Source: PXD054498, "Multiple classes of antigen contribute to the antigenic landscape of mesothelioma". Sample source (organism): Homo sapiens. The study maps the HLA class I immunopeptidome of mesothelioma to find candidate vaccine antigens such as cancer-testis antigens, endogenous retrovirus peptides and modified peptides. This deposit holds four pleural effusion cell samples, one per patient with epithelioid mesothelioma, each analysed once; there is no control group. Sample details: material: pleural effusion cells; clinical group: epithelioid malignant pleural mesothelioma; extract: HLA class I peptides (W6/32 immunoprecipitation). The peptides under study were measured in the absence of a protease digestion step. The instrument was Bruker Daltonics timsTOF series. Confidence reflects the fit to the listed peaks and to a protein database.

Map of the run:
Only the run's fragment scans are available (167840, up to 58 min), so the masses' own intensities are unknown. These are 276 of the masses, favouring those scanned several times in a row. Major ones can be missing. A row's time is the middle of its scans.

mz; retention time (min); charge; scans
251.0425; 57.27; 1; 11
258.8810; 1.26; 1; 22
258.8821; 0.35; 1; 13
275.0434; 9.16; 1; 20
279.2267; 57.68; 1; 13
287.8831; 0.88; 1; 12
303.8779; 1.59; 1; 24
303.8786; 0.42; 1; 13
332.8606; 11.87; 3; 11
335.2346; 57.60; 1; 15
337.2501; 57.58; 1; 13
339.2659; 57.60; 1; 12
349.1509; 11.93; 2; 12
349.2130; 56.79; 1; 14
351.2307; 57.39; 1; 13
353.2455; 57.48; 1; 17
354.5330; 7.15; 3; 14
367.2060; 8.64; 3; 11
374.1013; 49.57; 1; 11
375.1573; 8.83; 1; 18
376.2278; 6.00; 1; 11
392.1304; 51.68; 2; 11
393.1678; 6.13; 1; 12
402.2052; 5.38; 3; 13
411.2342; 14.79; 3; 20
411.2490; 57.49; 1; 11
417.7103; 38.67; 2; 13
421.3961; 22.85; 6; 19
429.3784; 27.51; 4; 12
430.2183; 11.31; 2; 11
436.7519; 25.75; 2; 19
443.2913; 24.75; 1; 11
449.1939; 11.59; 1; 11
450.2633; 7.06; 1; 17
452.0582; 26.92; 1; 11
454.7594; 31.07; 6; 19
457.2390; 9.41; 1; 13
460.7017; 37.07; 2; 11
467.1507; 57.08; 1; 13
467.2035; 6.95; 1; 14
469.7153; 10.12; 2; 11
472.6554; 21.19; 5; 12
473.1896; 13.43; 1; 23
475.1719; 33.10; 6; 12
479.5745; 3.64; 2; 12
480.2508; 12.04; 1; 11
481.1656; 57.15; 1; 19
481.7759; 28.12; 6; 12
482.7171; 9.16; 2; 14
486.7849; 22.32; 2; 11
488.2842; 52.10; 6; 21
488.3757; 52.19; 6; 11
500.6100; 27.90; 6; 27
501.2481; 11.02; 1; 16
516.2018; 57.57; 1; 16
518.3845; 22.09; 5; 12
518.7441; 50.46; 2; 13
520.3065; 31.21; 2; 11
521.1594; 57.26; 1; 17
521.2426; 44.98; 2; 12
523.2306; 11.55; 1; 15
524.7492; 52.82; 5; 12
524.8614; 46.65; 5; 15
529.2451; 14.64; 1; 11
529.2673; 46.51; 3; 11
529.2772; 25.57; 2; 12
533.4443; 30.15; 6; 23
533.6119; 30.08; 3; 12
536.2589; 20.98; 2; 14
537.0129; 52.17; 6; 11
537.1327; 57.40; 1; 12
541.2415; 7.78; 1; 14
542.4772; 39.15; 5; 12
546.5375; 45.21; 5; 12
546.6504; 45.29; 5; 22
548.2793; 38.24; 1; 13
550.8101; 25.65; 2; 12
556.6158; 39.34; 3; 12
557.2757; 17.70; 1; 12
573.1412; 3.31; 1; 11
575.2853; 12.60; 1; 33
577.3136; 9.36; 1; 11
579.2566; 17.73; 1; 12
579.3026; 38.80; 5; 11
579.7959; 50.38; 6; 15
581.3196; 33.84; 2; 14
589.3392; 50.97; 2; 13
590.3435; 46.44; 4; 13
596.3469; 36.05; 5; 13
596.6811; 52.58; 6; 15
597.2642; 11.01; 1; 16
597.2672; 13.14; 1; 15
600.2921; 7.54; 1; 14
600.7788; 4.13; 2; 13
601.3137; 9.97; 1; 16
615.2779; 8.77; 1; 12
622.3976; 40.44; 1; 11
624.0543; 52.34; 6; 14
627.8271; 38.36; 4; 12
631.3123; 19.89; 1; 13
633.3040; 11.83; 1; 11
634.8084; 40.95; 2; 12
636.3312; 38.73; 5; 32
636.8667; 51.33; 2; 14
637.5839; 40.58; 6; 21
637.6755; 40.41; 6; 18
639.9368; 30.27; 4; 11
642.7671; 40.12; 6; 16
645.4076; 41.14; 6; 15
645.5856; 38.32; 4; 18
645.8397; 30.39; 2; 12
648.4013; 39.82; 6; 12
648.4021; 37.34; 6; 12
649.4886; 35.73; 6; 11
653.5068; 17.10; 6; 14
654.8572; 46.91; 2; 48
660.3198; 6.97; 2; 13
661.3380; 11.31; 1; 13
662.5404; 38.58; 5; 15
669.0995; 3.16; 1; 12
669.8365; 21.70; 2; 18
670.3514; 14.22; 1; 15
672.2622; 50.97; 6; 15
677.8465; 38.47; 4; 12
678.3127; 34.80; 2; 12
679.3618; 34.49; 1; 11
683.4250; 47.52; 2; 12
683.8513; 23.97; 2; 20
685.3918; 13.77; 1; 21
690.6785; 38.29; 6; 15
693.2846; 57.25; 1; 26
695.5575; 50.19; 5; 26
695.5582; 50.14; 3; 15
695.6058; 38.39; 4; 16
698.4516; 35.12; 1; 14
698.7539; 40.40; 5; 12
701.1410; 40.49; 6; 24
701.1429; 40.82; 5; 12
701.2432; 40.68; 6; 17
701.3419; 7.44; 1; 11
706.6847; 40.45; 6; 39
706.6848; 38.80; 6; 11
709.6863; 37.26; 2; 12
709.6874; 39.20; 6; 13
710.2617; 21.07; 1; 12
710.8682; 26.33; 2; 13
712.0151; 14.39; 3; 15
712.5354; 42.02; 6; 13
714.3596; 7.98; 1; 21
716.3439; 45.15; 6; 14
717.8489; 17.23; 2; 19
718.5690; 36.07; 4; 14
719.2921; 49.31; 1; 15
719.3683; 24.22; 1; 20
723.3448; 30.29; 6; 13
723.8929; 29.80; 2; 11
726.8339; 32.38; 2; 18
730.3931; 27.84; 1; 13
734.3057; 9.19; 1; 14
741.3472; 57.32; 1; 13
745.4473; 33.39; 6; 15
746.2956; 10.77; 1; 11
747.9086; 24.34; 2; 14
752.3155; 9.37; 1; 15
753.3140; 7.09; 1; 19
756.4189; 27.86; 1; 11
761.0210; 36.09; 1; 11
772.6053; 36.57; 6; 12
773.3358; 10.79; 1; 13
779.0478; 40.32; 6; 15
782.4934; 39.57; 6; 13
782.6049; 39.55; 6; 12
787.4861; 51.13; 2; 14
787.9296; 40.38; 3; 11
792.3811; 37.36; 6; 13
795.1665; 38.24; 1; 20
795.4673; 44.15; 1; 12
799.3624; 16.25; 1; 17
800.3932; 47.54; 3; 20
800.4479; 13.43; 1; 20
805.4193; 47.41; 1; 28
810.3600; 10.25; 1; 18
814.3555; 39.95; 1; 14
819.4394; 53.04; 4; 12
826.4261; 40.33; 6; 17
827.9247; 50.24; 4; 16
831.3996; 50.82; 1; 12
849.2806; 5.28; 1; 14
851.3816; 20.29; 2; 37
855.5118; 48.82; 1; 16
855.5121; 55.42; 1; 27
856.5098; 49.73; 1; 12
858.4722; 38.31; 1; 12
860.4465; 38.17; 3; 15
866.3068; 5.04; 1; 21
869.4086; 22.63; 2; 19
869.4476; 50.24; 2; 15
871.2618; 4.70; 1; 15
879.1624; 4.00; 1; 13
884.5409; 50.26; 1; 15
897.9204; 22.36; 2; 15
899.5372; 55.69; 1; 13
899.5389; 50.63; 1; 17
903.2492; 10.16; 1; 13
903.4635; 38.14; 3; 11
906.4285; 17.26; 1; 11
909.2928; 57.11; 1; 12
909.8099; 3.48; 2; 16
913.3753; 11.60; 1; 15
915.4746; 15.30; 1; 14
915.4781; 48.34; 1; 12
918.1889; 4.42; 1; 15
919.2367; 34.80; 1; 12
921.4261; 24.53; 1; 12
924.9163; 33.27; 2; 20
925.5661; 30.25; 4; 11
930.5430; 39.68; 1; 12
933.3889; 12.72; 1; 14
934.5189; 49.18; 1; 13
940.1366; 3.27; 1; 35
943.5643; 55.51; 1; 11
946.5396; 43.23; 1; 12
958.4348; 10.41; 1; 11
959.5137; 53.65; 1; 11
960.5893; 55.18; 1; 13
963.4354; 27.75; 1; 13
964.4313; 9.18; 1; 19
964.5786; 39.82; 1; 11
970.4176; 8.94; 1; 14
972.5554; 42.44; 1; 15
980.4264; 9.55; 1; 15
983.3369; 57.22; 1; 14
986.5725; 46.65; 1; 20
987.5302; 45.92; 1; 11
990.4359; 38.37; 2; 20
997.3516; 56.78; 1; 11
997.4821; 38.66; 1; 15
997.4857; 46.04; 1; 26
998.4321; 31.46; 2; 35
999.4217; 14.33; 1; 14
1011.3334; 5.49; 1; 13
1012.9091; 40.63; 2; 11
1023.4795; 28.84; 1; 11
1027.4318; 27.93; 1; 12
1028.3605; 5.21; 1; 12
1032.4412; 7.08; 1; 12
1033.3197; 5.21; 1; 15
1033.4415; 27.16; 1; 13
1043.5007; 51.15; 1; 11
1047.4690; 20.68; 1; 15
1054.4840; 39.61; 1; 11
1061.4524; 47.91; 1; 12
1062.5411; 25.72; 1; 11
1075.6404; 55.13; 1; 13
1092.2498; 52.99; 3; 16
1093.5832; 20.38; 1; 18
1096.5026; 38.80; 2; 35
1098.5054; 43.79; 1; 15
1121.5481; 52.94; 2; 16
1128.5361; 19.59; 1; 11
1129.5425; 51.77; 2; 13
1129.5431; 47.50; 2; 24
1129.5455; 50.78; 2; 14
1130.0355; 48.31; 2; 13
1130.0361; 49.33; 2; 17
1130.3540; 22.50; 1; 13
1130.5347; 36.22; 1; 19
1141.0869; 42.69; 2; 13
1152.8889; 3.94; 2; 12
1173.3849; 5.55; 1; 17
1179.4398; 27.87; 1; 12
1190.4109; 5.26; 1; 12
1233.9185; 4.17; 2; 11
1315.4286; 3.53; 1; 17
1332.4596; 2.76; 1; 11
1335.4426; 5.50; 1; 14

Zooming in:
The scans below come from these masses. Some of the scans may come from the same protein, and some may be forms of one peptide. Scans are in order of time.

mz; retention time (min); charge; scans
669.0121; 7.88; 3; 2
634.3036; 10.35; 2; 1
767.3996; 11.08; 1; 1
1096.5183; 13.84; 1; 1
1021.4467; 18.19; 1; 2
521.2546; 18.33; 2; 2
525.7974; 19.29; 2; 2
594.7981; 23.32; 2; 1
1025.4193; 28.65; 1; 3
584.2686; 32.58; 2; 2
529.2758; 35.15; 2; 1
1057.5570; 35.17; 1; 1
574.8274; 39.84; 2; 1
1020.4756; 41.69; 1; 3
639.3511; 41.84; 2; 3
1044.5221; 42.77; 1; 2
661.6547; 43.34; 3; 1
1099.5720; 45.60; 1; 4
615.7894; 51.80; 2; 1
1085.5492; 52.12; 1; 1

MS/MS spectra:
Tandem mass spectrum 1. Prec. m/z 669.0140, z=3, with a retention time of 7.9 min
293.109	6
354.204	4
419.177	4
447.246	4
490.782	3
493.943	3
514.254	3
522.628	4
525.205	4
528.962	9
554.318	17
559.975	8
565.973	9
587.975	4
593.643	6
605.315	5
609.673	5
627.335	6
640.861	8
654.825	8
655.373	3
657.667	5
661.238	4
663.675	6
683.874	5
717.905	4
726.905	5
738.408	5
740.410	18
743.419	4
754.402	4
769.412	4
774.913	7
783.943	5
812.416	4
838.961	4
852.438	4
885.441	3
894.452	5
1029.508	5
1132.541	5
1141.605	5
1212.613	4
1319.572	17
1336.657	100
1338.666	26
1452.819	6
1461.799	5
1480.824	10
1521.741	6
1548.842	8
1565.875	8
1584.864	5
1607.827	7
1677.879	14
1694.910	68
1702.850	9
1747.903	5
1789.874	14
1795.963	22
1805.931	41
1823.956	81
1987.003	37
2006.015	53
Proposed sequence: TVGPKAPSGGKKATQASQEY
How sure: 99%
Assigned peaks: 1747.903 -> y17; 554.318 -> b6; 738.408 -> b8; 852.438 -> b10; 490.782 -> b11++; 640.861 -> b14++; 740.410 -> b16++; 783.943 -> b17++; 1694.910 -> b18; 1823.956 -> b19; 293.109 -> y2-H2O; 1336.657 -> y13-H2O; 894.452 -> y18-NH3++; 1461.799 -> b16-H2O; 1548.842 -> b17-H2O; 774.913 -> b17-H2O++; 1677.879 -> b18-NH3; 838.961 -> b18-H2O++; 1805.931 -> b19-H2O; 1795.963 -> a19

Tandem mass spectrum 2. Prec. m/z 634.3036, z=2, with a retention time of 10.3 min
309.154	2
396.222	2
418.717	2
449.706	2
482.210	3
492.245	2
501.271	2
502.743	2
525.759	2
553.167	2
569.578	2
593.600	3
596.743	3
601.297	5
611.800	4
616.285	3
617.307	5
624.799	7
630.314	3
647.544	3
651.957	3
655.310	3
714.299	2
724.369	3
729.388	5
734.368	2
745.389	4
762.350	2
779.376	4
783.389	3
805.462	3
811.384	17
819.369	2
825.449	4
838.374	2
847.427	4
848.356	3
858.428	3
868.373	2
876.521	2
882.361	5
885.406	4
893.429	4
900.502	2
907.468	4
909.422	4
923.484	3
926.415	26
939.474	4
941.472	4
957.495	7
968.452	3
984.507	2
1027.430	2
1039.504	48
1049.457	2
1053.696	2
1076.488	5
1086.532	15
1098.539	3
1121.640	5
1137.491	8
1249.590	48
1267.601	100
Proposed sequence: EVLDERSKEY
How sure: 99%
Assigned peaks: 811.384 -> y6; 926.415 -> y7; 1039.504 -> y8; 957.495 -> b8; 1086.532 -> b9; 724.369 -> b6-H2O; 939.474 -> b8-H2O; 1267.601 -> prec; 501.271 -> ERSK internal

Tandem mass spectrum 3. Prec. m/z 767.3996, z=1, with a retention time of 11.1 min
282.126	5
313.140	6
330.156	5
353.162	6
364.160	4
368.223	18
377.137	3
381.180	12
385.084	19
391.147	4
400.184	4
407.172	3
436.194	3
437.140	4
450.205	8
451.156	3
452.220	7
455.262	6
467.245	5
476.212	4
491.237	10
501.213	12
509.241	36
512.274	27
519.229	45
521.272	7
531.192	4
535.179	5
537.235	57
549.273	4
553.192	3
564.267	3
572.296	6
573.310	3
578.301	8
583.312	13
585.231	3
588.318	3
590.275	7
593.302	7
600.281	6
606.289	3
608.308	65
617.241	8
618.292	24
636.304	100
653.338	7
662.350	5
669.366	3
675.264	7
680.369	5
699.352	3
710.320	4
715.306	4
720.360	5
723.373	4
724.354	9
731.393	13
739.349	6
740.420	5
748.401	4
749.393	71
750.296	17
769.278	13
Proposed sequence: SPAGSHVL
How sure: 95%
Assigned peaks: 368.223 -> y3; 455.262 -> y4; 512.274 -> y5; 583.312 -> y6; 680.369 -> y7; 313.140 -> b4; 400.184 -> b5; 537.235 -> b6; 636.304 -> b7; 662.350 -> y7-H2O; 519.229 -> b6-H2O; 618.292 -> b7-H2O; 509.241 -> a6; 608.308 -> a7; 749.393 -> prec-H2O; 381.180 -> GSHV internal; 450.205 -> PAGSH internal; 549.273 -> PAGSHV internal

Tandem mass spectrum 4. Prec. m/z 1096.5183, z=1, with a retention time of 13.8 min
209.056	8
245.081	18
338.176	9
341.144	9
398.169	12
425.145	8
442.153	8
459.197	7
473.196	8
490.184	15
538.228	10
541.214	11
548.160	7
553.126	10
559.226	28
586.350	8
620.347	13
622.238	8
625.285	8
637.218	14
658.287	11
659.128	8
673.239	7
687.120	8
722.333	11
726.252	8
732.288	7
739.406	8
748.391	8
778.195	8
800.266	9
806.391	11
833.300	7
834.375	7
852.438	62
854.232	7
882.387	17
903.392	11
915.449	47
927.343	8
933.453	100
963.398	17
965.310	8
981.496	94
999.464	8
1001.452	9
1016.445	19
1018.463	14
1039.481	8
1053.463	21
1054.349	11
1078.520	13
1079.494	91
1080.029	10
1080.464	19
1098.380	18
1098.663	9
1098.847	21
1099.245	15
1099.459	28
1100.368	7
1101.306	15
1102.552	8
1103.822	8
Proposed sequence: DESQVVTRY
How sure: 99%
Assigned peaks: 338.176 -> y2; 852.438 -> y7; 981.496 -> y8; 245.081 -> b2; 559.226 -> b5; 658.287 -> b6; 915.449 -> b8; 620.347 -> y5-NH3; 748.391 -> y6-NH3; 442.153 -> b4-H2O; 541.214 -> b5-H2O; 1078.520 -> prec-H2O; 1079.494 -> prec-NH3

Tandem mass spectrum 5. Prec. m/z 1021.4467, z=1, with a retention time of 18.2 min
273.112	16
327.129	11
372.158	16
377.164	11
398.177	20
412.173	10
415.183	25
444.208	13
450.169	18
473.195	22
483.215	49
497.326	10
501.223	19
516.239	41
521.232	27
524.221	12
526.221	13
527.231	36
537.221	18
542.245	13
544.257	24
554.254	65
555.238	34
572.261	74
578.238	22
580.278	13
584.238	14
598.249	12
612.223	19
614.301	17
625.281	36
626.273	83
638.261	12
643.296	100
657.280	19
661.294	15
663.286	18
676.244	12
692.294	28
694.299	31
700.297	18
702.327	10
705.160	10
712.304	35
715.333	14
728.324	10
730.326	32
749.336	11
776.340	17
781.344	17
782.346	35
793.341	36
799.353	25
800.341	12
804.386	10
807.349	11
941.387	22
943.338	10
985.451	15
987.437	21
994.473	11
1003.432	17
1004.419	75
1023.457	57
Proposed sequence: EVTNGAASSW
How sure: 99%
Assigned peaks: 521.232 -> y5; 578.238 -> y6; 692.294 -> y7; 793.341 -> y8; 444.208 -> b4; 501.223 -> b5; 572.261 -> b6; 643.296 -> b7; 730.326 -> b8; 483.215 -> b5-H2O; 554.254 -> b6-H2O; 555.238 -> b6-NH3; 625.281 -> b7-H2O; 626.273 -> b7-NH3; 712.304 -> b8-H2O; 799.353 -> b9-H2O; 800.341 -> b9-NH3; 702.327 -> a8; 1003.432 -> prec-H2O; 1004.419 -> prec-NH3; 273.112 -> TNG internal

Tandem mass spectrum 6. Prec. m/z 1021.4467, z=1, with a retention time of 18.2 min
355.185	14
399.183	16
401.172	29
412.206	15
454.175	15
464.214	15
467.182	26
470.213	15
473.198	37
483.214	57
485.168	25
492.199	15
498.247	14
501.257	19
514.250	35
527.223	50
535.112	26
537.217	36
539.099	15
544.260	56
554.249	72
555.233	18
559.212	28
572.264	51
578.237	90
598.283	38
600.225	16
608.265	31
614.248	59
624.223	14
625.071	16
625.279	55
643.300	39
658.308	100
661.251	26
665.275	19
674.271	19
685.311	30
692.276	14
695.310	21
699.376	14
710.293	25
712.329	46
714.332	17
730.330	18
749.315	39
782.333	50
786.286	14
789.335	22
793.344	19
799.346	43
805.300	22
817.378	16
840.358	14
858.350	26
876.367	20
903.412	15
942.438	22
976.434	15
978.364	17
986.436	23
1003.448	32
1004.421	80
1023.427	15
The same precursor as scan 5 and at about the same time. Shared peaks include that scan's b6, b7, b8 and y8.
Proposed sequence: EVTNGAASSW
How sure: 99%
Assigned peaks: 793.344 -> y8; 572.264 -> b6; 643.300 -> b7; 730.330 -> b8; 483.214 -> b5-H2O; 554.249 -> b6-H2O; 555.233 -> b6-NH3; 625.279 -> b7-H2O; 712.329 -> b8-H2O; 799.346 -> b9-H2O; 1003.448 -> prec-H2O; 1004.421 -> prec-NH3

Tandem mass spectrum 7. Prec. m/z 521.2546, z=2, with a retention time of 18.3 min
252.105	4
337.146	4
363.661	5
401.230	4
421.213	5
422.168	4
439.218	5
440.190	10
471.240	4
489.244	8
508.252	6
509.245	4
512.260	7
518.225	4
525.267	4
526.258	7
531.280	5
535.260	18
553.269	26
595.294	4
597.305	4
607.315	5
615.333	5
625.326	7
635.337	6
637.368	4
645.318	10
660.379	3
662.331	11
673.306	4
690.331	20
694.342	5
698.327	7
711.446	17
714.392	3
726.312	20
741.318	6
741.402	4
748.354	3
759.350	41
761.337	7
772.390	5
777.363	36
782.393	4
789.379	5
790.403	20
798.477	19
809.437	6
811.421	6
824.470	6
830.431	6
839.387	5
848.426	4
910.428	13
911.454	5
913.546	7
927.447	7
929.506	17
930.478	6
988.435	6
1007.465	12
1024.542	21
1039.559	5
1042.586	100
Proposed sequence: NHSTLHSVF
How sure: 99%
Assigned peaks: 489.244 -> y4; 790.403 -> y7; 927.447 -> y8; 252.105 -> b2; 440.190 -> b4; 553.269 -> b5; 690.331 -> b6; 777.363 -> b7; 471.240 -> y4-H2O; 772.390 -> y7-H2O; 422.168 -> b4-H2O; 535.260 -> b5-H2O; 673.306 -> b6-NH3; 337.146 -> b6-NH3++; 759.350 -> b7-H2O; 525.267 -> a5; 662.331 -> a6; 512.260 -> prec-H2O++

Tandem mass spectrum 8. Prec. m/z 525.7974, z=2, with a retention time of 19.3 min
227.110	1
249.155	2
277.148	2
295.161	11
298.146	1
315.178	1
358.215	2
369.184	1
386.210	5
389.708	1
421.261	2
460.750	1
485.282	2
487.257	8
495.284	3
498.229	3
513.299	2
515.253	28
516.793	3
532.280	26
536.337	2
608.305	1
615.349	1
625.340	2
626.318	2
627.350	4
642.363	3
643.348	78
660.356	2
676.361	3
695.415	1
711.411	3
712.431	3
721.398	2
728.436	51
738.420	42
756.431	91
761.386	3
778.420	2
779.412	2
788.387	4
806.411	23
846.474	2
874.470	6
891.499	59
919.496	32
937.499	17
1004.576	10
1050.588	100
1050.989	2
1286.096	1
Proposed sequence: SRAAEKLYL
How sure: 99%
Assigned peaks: 295.161 -> y2; 536.337 -> y4; 315.178 -> b3; 386.210 -> b4; 515.253 -> b5; 643.348 -> b6; 756.431 -> b7; 919.496 -> b8; 277.148 -> y2-H2O; 227.110 -> b2-NH3; 298.146 -> b3-NH3; 369.184 -> b4-NH3; 498.229 -> b5-NH3; 625.340 -> b6-H2O; 626.318 -> b6-NH3; 738.420 -> b7-H2O; 358.215 -> a4; 487.257 -> a5; 615.349 -> a6; 728.436 -> a7; 891.499 -> a8; 516.793 -> prec-H2O++; 1050.588 -> prec

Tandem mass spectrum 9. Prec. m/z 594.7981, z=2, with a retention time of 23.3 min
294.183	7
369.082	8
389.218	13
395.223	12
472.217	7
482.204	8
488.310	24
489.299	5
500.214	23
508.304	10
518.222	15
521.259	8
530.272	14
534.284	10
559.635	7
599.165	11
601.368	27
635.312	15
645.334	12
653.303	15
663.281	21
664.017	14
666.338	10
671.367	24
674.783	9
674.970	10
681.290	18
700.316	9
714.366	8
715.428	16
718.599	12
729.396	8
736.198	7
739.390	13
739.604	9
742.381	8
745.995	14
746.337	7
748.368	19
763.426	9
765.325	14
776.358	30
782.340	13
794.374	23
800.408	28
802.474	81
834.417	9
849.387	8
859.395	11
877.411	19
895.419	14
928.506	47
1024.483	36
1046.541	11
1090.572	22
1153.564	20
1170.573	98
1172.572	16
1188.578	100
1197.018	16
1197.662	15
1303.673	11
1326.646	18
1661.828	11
Proposed sequence: EMKEYITKF
How sure: 99%
Assigned peaks: 294.183 -> y2; 395.223 -> y3; 508.304 -> y4; 671.367 -> y5; 800.408 -> y6; 928.506 -> y7; 530.272 -> y8++; 518.222 -> b4; 681.290 -> b5; 794.374 -> b6; 895.419 -> b7; 521.259 -> y8-H2O++; 500.214 -> b4-H2O; 663.281 -> b5-H2O; 776.358 -> b6-H2O; 877.411 -> b7-H2O; 1188.578 -> prec; 534.284 -> KEYI internal

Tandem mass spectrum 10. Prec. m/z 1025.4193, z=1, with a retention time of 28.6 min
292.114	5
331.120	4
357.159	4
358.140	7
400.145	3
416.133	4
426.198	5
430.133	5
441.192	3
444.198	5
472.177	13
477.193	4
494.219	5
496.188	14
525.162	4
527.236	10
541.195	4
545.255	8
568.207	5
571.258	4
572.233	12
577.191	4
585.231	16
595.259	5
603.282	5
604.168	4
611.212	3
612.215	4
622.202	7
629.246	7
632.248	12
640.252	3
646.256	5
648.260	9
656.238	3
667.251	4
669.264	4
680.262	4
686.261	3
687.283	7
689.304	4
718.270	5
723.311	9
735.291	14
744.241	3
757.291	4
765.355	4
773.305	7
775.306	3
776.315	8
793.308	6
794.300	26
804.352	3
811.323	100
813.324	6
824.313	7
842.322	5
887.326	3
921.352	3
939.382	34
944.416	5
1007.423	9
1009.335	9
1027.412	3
Proposed sequence: DVPEMNSSF
How sure: 99%
Assigned peaks: 585.231 -> y5; 811.323 -> y7; 441.192 -> b4; 572.233 -> b5; 686.261 -> b6; 773.305 -> b7; 568.207 -> y5-NH3; 793.308 -> y7-H2O; 794.300 -> y7-NH3; 842.322 -> b8-H2O; 1007.423 -> prec-H2O; 358.140 -> PEM internal; 472.177 -> PEMN internal

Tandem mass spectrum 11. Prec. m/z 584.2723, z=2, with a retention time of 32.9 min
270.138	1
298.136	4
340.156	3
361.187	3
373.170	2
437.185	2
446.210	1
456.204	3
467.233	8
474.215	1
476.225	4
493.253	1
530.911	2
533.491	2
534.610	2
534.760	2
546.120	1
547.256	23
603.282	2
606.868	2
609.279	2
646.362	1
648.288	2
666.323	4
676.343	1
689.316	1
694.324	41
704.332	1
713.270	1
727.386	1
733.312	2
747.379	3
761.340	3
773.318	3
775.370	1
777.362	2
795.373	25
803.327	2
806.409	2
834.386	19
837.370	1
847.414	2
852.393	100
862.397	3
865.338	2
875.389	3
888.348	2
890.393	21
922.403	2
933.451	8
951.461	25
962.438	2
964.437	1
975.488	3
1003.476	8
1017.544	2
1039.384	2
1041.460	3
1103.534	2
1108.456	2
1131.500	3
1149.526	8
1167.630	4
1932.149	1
Proposed sequence: DTVGTFADRW
How sure: 99%
Assigned peaks: 476.225 -> y3; 547.256 -> y4; 694.324 -> y5; 795.373 -> y6; 852.393 -> y7; 951.461 -> y8; 373.170 -> b4; 474.215 -> b5; 777.362 -> y6-H2O; 834.386 -> y7-H2O; 933.451 -> y8-H2O; 467.233 -> y8-H2O++; 298.136 -> b3-H2O; 456.204 -> b5-H2O

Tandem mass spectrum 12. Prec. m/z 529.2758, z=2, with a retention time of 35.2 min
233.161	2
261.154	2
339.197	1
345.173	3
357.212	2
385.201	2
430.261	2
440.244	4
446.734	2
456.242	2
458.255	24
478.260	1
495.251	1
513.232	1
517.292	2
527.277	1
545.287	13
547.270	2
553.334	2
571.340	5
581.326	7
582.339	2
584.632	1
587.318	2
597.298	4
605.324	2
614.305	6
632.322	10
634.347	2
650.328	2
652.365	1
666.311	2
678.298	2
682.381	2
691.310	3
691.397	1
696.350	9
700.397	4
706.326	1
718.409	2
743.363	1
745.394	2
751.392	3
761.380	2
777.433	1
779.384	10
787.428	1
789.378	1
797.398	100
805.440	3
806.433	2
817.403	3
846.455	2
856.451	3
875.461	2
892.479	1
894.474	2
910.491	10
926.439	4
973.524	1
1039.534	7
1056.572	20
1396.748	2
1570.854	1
Proposed sequence: FITDKISSF
How sure: 99%
Assigned peaks: 581.326 -> y5; 696.350 -> y6; 797.398 -> y7; 910.491 -> y8; 261.154 -> b2; 605.324 -> b5; 718.409 -> b6; 805.440 -> b7; 892.479 -> b8; 446.734 -> b8++; 779.384 -> y7-H2O; 587.318 -> b5-H2O; 700.397 -> b6-H2O; 787.428 -> b7-H2O; 233.161 -> a2; 345.173 -> TDK internal; 357.212 -> DKI internal; 458.255 -> ITDK internal; 582.339 -> y5 isotope; 806.433 -> b7 isotope

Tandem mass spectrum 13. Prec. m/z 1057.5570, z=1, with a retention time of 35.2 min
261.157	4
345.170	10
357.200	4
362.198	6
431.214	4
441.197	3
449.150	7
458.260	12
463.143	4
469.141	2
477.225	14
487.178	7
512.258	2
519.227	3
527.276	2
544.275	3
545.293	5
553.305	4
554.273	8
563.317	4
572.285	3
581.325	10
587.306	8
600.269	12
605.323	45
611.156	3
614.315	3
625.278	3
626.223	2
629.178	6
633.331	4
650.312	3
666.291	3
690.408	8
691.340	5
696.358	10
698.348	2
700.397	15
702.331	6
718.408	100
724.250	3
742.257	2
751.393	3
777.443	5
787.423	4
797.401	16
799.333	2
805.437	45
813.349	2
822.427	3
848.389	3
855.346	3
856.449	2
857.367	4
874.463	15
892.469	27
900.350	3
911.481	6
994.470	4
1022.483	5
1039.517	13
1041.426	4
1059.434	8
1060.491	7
Same neutral mass as scan 12, in a different charge state and at about the same time. Shared peaks include that scan's b2, b5, b6, b7, b8, y5, y6 and y7.
Proposed sequence: FITDKISSF
How sure: 99%
Assigned peaks: 581.325 -> y5; 696.358 -> y6; 797.401 -> y7; 261.157 -> b2; 362.198 -> b3; 477.225 -> b4; 605.323 -> b5; 718.408 -> b6; 805.437 -> b7; 892.469 -> b8; 563.317 -> y5-H2O; 587.306 -> b5-H2O; 700.397 -> b6-H2O; 787.423 -> b7-H2O; 874.463 -> b8-H2O; 690.408 -> a6; 777.443 -> a7; 345.170 -> TDK internal; 458.260 -> ITDK internal

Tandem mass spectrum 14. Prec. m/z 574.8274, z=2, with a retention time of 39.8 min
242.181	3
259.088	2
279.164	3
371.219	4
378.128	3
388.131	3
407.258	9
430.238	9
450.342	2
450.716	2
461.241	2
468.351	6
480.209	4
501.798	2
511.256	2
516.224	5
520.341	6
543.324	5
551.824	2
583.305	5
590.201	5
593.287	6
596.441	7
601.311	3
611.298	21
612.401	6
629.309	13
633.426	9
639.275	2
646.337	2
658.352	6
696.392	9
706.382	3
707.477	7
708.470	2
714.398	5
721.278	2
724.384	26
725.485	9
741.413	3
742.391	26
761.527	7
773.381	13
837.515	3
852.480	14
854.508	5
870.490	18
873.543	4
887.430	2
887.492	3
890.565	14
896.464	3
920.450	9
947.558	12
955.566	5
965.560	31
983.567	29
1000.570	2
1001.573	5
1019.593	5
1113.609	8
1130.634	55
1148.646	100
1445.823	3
Proposed sequence: EEEKLLKLF
How sure: 99%
Assigned peaks: 279.164 -> y2; 407.258 -> y3; 520.341 -> y4; 633.426 -> y5; 761.527 -> y6; 890.565 -> y7; 1019.593 -> y8; 259.088 -> b2; 388.131 -> b3; 516.224 -> b4; 629.309 -> b5; 742.391 -> b6; 870.490 -> b7; 983.567 -> b8; 873.543 -> y7-NH3; 1001.573 -> y8-H2O; 501.798 -> y8-NH3++; 611.298 -> b5-H2O; 724.384 -> b6-H2O; 852.480 -> b7-H2O; 965.560 -> b8-H2O; 601.311 -> a5; 714.398 -> a6; 955.566 -> a8; 1148.646 -> prec; 242.181 -> KL internal; 371.219 -> EKL internal; 468.351 -> LLKL internal
Probable co-eluting peptide: ETFDDLPKW (2+, m/z 575.77): 430.238 -> y3; 543.324 -> y4; 658.352 -> y5; 773.381 -> y6; 920.450 -> y7

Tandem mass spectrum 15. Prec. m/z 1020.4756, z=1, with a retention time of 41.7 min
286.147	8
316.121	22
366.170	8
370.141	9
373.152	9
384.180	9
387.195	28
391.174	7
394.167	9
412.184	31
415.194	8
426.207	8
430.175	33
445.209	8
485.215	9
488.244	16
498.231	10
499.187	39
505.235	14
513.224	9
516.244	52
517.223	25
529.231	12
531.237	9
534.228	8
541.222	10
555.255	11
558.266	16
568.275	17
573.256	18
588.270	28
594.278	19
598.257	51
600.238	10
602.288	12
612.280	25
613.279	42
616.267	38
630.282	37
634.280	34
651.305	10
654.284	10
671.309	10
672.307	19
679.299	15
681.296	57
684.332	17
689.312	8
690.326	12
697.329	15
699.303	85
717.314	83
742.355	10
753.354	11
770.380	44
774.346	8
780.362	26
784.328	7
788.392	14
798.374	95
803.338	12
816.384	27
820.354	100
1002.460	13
Proposed sequence: TVWEGGSVW
How sure: 99%
Assigned peaks: 505.235 -> y5; 634.280 -> y6; 820.354 -> y7; 387.195 -> b3; 516.244 -> b4; 573.256 -> b5; 630.282 -> b6; 717.314 -> b7; 816.384 -> b8; 286.147 -> y2-H2O; 616.267 -> y6-H2O; 498.231 -> b4-H2O; 555.255 -> b5-H2O; 612.280 -> b6-H2O; 699.303 -> b7-H2O; 798.374 -> b8-H2O; 488.244 -> a4; 602.288 -> a6; 689.312 -> a7; 788.392 -> a8; 1002.460 -> prec-H2O; 316.121 -> WE internal; 373.152 -> WEG internal; 415.194 -> VWE internal; 430.175 -> WEGG internal

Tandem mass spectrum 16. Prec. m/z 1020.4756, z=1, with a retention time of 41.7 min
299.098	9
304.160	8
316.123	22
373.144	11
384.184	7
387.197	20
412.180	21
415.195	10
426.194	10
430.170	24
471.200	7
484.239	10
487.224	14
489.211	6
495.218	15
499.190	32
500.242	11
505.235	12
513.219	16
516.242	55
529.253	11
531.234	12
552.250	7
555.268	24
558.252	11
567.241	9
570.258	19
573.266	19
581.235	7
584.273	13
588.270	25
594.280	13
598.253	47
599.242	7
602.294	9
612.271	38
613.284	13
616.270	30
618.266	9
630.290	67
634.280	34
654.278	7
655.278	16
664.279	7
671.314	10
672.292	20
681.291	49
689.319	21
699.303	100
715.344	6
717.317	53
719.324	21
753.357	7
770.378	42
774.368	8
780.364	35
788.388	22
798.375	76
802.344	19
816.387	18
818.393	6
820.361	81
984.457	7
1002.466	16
Same precursor as scan 15 and at about the same time. The peaks in common include that scan's b4, b5, b6, b7, b8, y5, y6 and y7.
Proposed sequence: TVWEGGSVW
How sure: 99%
Assigned peaks: 304.160 -> y2; 505.235 -> y5; 634.280 -> y6; 820.361 -> y7; 387.197 -> b3; 516.242 -> b4; 573.266 -> b5; 630.290 -> b6; 717.317 -> b7; 816.387 -> b8; 487.224 -> y5-H2O; 616.270 -> y6-H2O; 802.344 -> y7-H2O; 612.271 -> b6-H2O; 699.303 -> b7-H2O; 798.375 -> b8-H2O; 602.294 -> a6; 689.319 -> a7; 788.388 -> a8; 1002.466 -> prec-H2O; 316.123 -> WE internal; 373.144 -> WEG internal; 415.195 -> VWE internal; 430.170 -> WEGG internal; 613.284 -> b6-H2O isotope

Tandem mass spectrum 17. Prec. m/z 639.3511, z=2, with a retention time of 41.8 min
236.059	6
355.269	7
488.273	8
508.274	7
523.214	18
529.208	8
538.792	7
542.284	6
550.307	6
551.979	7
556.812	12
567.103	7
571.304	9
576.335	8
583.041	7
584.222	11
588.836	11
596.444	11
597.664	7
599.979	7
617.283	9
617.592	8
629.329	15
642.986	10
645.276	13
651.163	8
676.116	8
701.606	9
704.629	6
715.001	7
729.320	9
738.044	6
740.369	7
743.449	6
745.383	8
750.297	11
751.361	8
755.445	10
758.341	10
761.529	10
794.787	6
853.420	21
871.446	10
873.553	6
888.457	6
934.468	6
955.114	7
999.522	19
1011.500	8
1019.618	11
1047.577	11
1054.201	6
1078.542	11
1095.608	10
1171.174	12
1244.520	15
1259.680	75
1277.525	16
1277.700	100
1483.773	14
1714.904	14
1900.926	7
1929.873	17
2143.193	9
Against scan 14, this peptide measures about 129.05 Da heavier. Shared peaks include scan 14's y6. Moved by the same mass: that scan's b4 to 645.276 (b5 here), b5 to 758.341 (b6 here), b6 to 871.446 (b7 here), b7 to 999.522 (b8 here), y7 to 1019.618 (y8 here).
Proposed sequence: EEEEKLLKLF
How sure: 99%
Assigned peaks: 761.529 -> y6; 1019.618 -> y8; 645.276 -> b5; 758.341 -> b6; 871.446 -> b7; 999.522 -> b8; 556.812 -> b9++; 873.553 -> y7-NH3; 853.420 -> b7-H2O; 1095.608 -> b9-NH3; 617.283 -> a5; 1277.700 -> prec

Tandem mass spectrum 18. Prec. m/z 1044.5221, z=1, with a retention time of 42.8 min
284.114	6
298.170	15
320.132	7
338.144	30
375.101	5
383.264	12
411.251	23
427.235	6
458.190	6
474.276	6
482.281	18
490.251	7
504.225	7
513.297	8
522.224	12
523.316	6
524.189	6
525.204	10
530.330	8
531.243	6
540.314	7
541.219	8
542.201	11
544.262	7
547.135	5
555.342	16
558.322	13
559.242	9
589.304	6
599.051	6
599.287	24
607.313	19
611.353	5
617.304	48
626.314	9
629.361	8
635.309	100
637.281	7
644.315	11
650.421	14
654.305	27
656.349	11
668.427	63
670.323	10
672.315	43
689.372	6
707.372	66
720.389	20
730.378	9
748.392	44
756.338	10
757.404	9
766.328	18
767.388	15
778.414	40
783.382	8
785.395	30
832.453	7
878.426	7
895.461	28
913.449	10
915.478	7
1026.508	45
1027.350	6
Proposed sequence: EHAPSIIFM
How sure: 90%
Assigned peaks: 707.372 -> y6; 778.414 -> y7; 915.478 -> y8; 338.144 -> b3; 522.224 -> b5; 635.309 -> b6; 748.392 -> b7; 895.461 -> b8; 689.372 -> y6-H2O; 504.225 -> b5-H2O; 617.304 -> b6-H2O; 730.378 -> b7-H2O; 607.313 -> a6; 720.389 -> a7; 1026.508 -> prec-H2O; 298.170 -> PSI internal; 411.251 -> PSII internal; 558.322 -> PSIIF internal

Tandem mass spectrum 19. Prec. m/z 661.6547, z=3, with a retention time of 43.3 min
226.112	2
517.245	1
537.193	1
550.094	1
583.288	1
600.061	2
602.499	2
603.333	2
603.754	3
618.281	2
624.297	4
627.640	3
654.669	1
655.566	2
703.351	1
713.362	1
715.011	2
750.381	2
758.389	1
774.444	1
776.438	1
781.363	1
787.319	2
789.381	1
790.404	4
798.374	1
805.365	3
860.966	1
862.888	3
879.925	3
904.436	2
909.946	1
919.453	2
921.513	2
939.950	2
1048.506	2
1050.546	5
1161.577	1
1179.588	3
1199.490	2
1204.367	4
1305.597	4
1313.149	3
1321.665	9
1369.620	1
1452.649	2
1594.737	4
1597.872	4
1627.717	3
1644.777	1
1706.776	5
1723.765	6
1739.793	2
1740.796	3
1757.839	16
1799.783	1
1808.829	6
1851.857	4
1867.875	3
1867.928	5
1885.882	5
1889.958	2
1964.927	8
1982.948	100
Proposed sequence: PQYQTWEEFSRAAEKL
How sure: 99%
Assigned peaks: 774.444 -> y7; 921.513 -> y8; 1050.546 -> y9; 1179.588 -> y10; 1757.839 -> y14; 1885.882 -> y15; 226.112 -> b2; 517.245 -> b4; 618.281 -> b5; 1452.649 -> b11; 1594.737 -> b13; 1723.765 -> b14; 1851.857 -> b15; 1161.577 -> y10-H2O; 1739.793 -> y14-H2O; 1740.796 -> y14-NH3; 1867.875 -> y15-H2O; 787.319 -> b6-NH3; 1706.776 -> b14-NH3; 1982.948 -> prec

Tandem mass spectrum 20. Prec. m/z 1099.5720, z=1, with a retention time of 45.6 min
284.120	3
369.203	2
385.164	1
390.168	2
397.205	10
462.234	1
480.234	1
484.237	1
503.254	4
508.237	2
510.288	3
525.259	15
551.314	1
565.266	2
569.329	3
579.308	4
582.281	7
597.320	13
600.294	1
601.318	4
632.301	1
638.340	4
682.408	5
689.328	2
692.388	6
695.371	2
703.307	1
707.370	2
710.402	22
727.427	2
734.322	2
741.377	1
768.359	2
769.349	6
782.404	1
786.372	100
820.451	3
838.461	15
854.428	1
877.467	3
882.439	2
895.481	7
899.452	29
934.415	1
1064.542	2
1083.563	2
Proposed sequence: TVLPGEIQGW
How sure: 99%
Assigned peaks: 390.168 -> y3; 503.254 -> y4; 632.301 -> y5; 689.328 -> y6; 786.372 -> y7; 899.452 -> y8; 597.320 -> b6; 710.402 -> b7; 838.461 -> b8; 895.481 -> b9; 768.359 -> y7-H2O; 769.349 -> y7-NH3; 882.439 -> y8-NH3; 579.308 -> b6-H2O; 692.388 -> b7-H2O; 820.451 -> b8-H2O; 877.467 -> b9-H2O; 569.329 -> a6; 682.408 -> a7; 284.120 -> PGE internal; 397.205 -> LPGE internal; 525.259 -> PGEIQ internal; 582.281 -> PGEIQG internal

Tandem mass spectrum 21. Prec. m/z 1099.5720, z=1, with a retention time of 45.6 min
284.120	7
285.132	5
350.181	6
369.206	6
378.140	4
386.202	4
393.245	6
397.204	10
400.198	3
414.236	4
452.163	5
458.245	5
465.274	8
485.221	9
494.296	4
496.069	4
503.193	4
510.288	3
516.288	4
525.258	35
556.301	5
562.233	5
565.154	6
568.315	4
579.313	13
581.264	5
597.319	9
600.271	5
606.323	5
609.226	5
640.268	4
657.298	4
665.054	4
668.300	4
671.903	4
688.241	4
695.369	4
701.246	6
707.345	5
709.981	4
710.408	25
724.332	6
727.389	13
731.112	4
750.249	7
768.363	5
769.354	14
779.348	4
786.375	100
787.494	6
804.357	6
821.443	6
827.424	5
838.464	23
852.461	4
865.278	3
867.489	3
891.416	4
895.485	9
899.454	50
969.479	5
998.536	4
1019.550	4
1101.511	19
Same precursor as scan 20 and at about the same time. The peaks in common include that scan's b6, b7, b8, b9, y7 and y8.
Proposed sequence: TVLPGEIQGW
How sure: 99%
Assigned peaks: 786.375 -> y7; 899.454 -> y8; 998.536 -> y9; 597.319 -> b6; 710.408 -> b7; 838.464 -> b8; 895.485 -> b9; 768.363 -> y7-H2O; 769.354 -> y7-NH3; 579.313 -> b6-H2O; 821.443 -> b8-NH3; 867.489 -> a9; 284.120 -> PGE internal; 397.204 -> LPGE internal; 525.258 -> PGEIQ internal

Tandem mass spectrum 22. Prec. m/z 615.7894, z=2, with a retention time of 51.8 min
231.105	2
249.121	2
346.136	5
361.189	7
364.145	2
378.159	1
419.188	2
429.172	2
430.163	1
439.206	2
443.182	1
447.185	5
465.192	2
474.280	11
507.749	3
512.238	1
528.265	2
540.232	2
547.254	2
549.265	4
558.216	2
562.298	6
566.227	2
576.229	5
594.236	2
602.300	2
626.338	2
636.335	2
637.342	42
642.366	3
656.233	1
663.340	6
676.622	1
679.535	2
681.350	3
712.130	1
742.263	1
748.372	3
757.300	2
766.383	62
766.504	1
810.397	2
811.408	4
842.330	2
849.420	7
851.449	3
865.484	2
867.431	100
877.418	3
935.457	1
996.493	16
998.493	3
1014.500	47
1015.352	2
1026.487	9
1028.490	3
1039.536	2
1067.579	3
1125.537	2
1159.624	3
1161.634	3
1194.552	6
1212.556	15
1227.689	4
Proposed sequence: DTFTEYLRW
How sure: 99%
Assigned peaks: 474.280 -> y3; 637.342 -> y4; 766.383 -> y5; 867.431 -> y6; 1014.500 -> y7; 507.749 -> y7++; 364.145 -> b3; 465.192 -> b4; 594.236 -> b5; 757.300 -> b6; 1026.487 -> b8; 748.372 -> y5-H2O; 849.420 -> y6-H2O; 996.493 -> y7-H2O; 549.265 -> y8-H2O++; 346.136 -> b3-H2O; 447.185 -> b4-H2O; 576.229 -> b5-H2O; 998.493 -> a8; 249.121 -> TF internal; 378.159 -> FTE internal; 562.298 -> EYLR internal

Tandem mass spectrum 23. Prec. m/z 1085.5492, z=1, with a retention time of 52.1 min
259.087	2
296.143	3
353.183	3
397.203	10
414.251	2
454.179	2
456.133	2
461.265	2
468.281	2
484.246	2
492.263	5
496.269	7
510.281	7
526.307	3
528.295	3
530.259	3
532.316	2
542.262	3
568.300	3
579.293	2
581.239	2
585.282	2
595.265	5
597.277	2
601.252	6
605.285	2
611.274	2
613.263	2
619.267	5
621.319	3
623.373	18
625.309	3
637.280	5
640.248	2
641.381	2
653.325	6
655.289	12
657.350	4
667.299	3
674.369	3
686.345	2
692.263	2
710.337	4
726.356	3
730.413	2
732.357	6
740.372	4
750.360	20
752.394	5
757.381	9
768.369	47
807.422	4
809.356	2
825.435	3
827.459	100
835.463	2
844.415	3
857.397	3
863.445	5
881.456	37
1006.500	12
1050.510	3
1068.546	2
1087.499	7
Proposed sequence: EEPPTTLLW
How sure: 99%
Assigned peaks: 532.316 -> y4; 730.413 -> y6; 827.459 -> y7; 259.087 -> b2; 655.289 -> b6; 768.369 -> b7; 881.456 -> b8; 637.280 -> b6-H2O; 750.360 -> b7-H2O; 863.445 -> b8-H2O; 740.372 -> a7; 1068.546 -> prec-NH3; 397.203 -> PPTT internal; 510.281 -> PPTTL internal; 623.373 -> PPTTLL internal

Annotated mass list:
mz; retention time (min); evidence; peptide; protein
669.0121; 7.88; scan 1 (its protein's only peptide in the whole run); TVGPKAPSGGKKATQASQEY; H2AX (rests on one peptide)
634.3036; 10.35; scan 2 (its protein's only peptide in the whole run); EVLDERSKEY; SGSM3 (rests on one peptide)
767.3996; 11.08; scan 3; SPAGSHVL; NOP9
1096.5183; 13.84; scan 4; DESQVVTRY; USP19
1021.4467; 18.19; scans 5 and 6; EVTNGAASSW; SP9
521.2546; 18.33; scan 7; NHSTLHSVF; GIGYF2
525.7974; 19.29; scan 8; SRAAEKLYL; SRP9
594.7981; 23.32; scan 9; EMKEYITKF; DSN1
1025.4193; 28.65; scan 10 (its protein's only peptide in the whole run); DVPEMNSSF; MAGI1 (rests on one peptide)
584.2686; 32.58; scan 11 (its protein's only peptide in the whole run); DTVGTFADRW; SHROOM2 (rests on one peptide)
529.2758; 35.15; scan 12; FITDKISSF; NOP9
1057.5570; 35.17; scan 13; FITDKISSF; NOP9
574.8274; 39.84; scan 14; EEEKLLKLF; GIGYF2
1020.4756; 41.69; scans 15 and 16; TVWEGGSVW; GIGYF2
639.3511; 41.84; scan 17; EEEEKLLKLF; GIGYF2
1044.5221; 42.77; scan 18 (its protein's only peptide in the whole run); EHAPSIIFM; PSMC5 (rests on one peptide)
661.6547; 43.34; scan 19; PQYQTWEEFSRAAEKL; SRP9
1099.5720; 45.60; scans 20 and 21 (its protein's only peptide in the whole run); TVLPGEIQGW; ZNF213 (rests on one peptide)
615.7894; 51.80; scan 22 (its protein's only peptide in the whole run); DTFTEYLRW; PHLPP1 (rests on one peptide)
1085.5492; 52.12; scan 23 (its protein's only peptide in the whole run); EEPPTTLLW; NAA15 (rests on one peptide)

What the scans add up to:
- Scans 3, 12 and 13: 2 peptides of Nucleolar protein 9 (NOP9, Q86U38). These scans cover residues 271-279 and 520-527 of its 636 residues.
- Scans 7, 14, 15, 16 and 17: 4 peptides of GRB10-interacting GYF protein 2 (GIGYF2, Q6Y7W6). These scans cover residues 702-710, 1116-1125 and 1235-1243 of its 1299 residues.
- Scans 8 and 19: 2 peptides of Signal recognition particle 9 kDa protein (SRP9, P49458). These scans cover residues 2-19 of its 86 residues.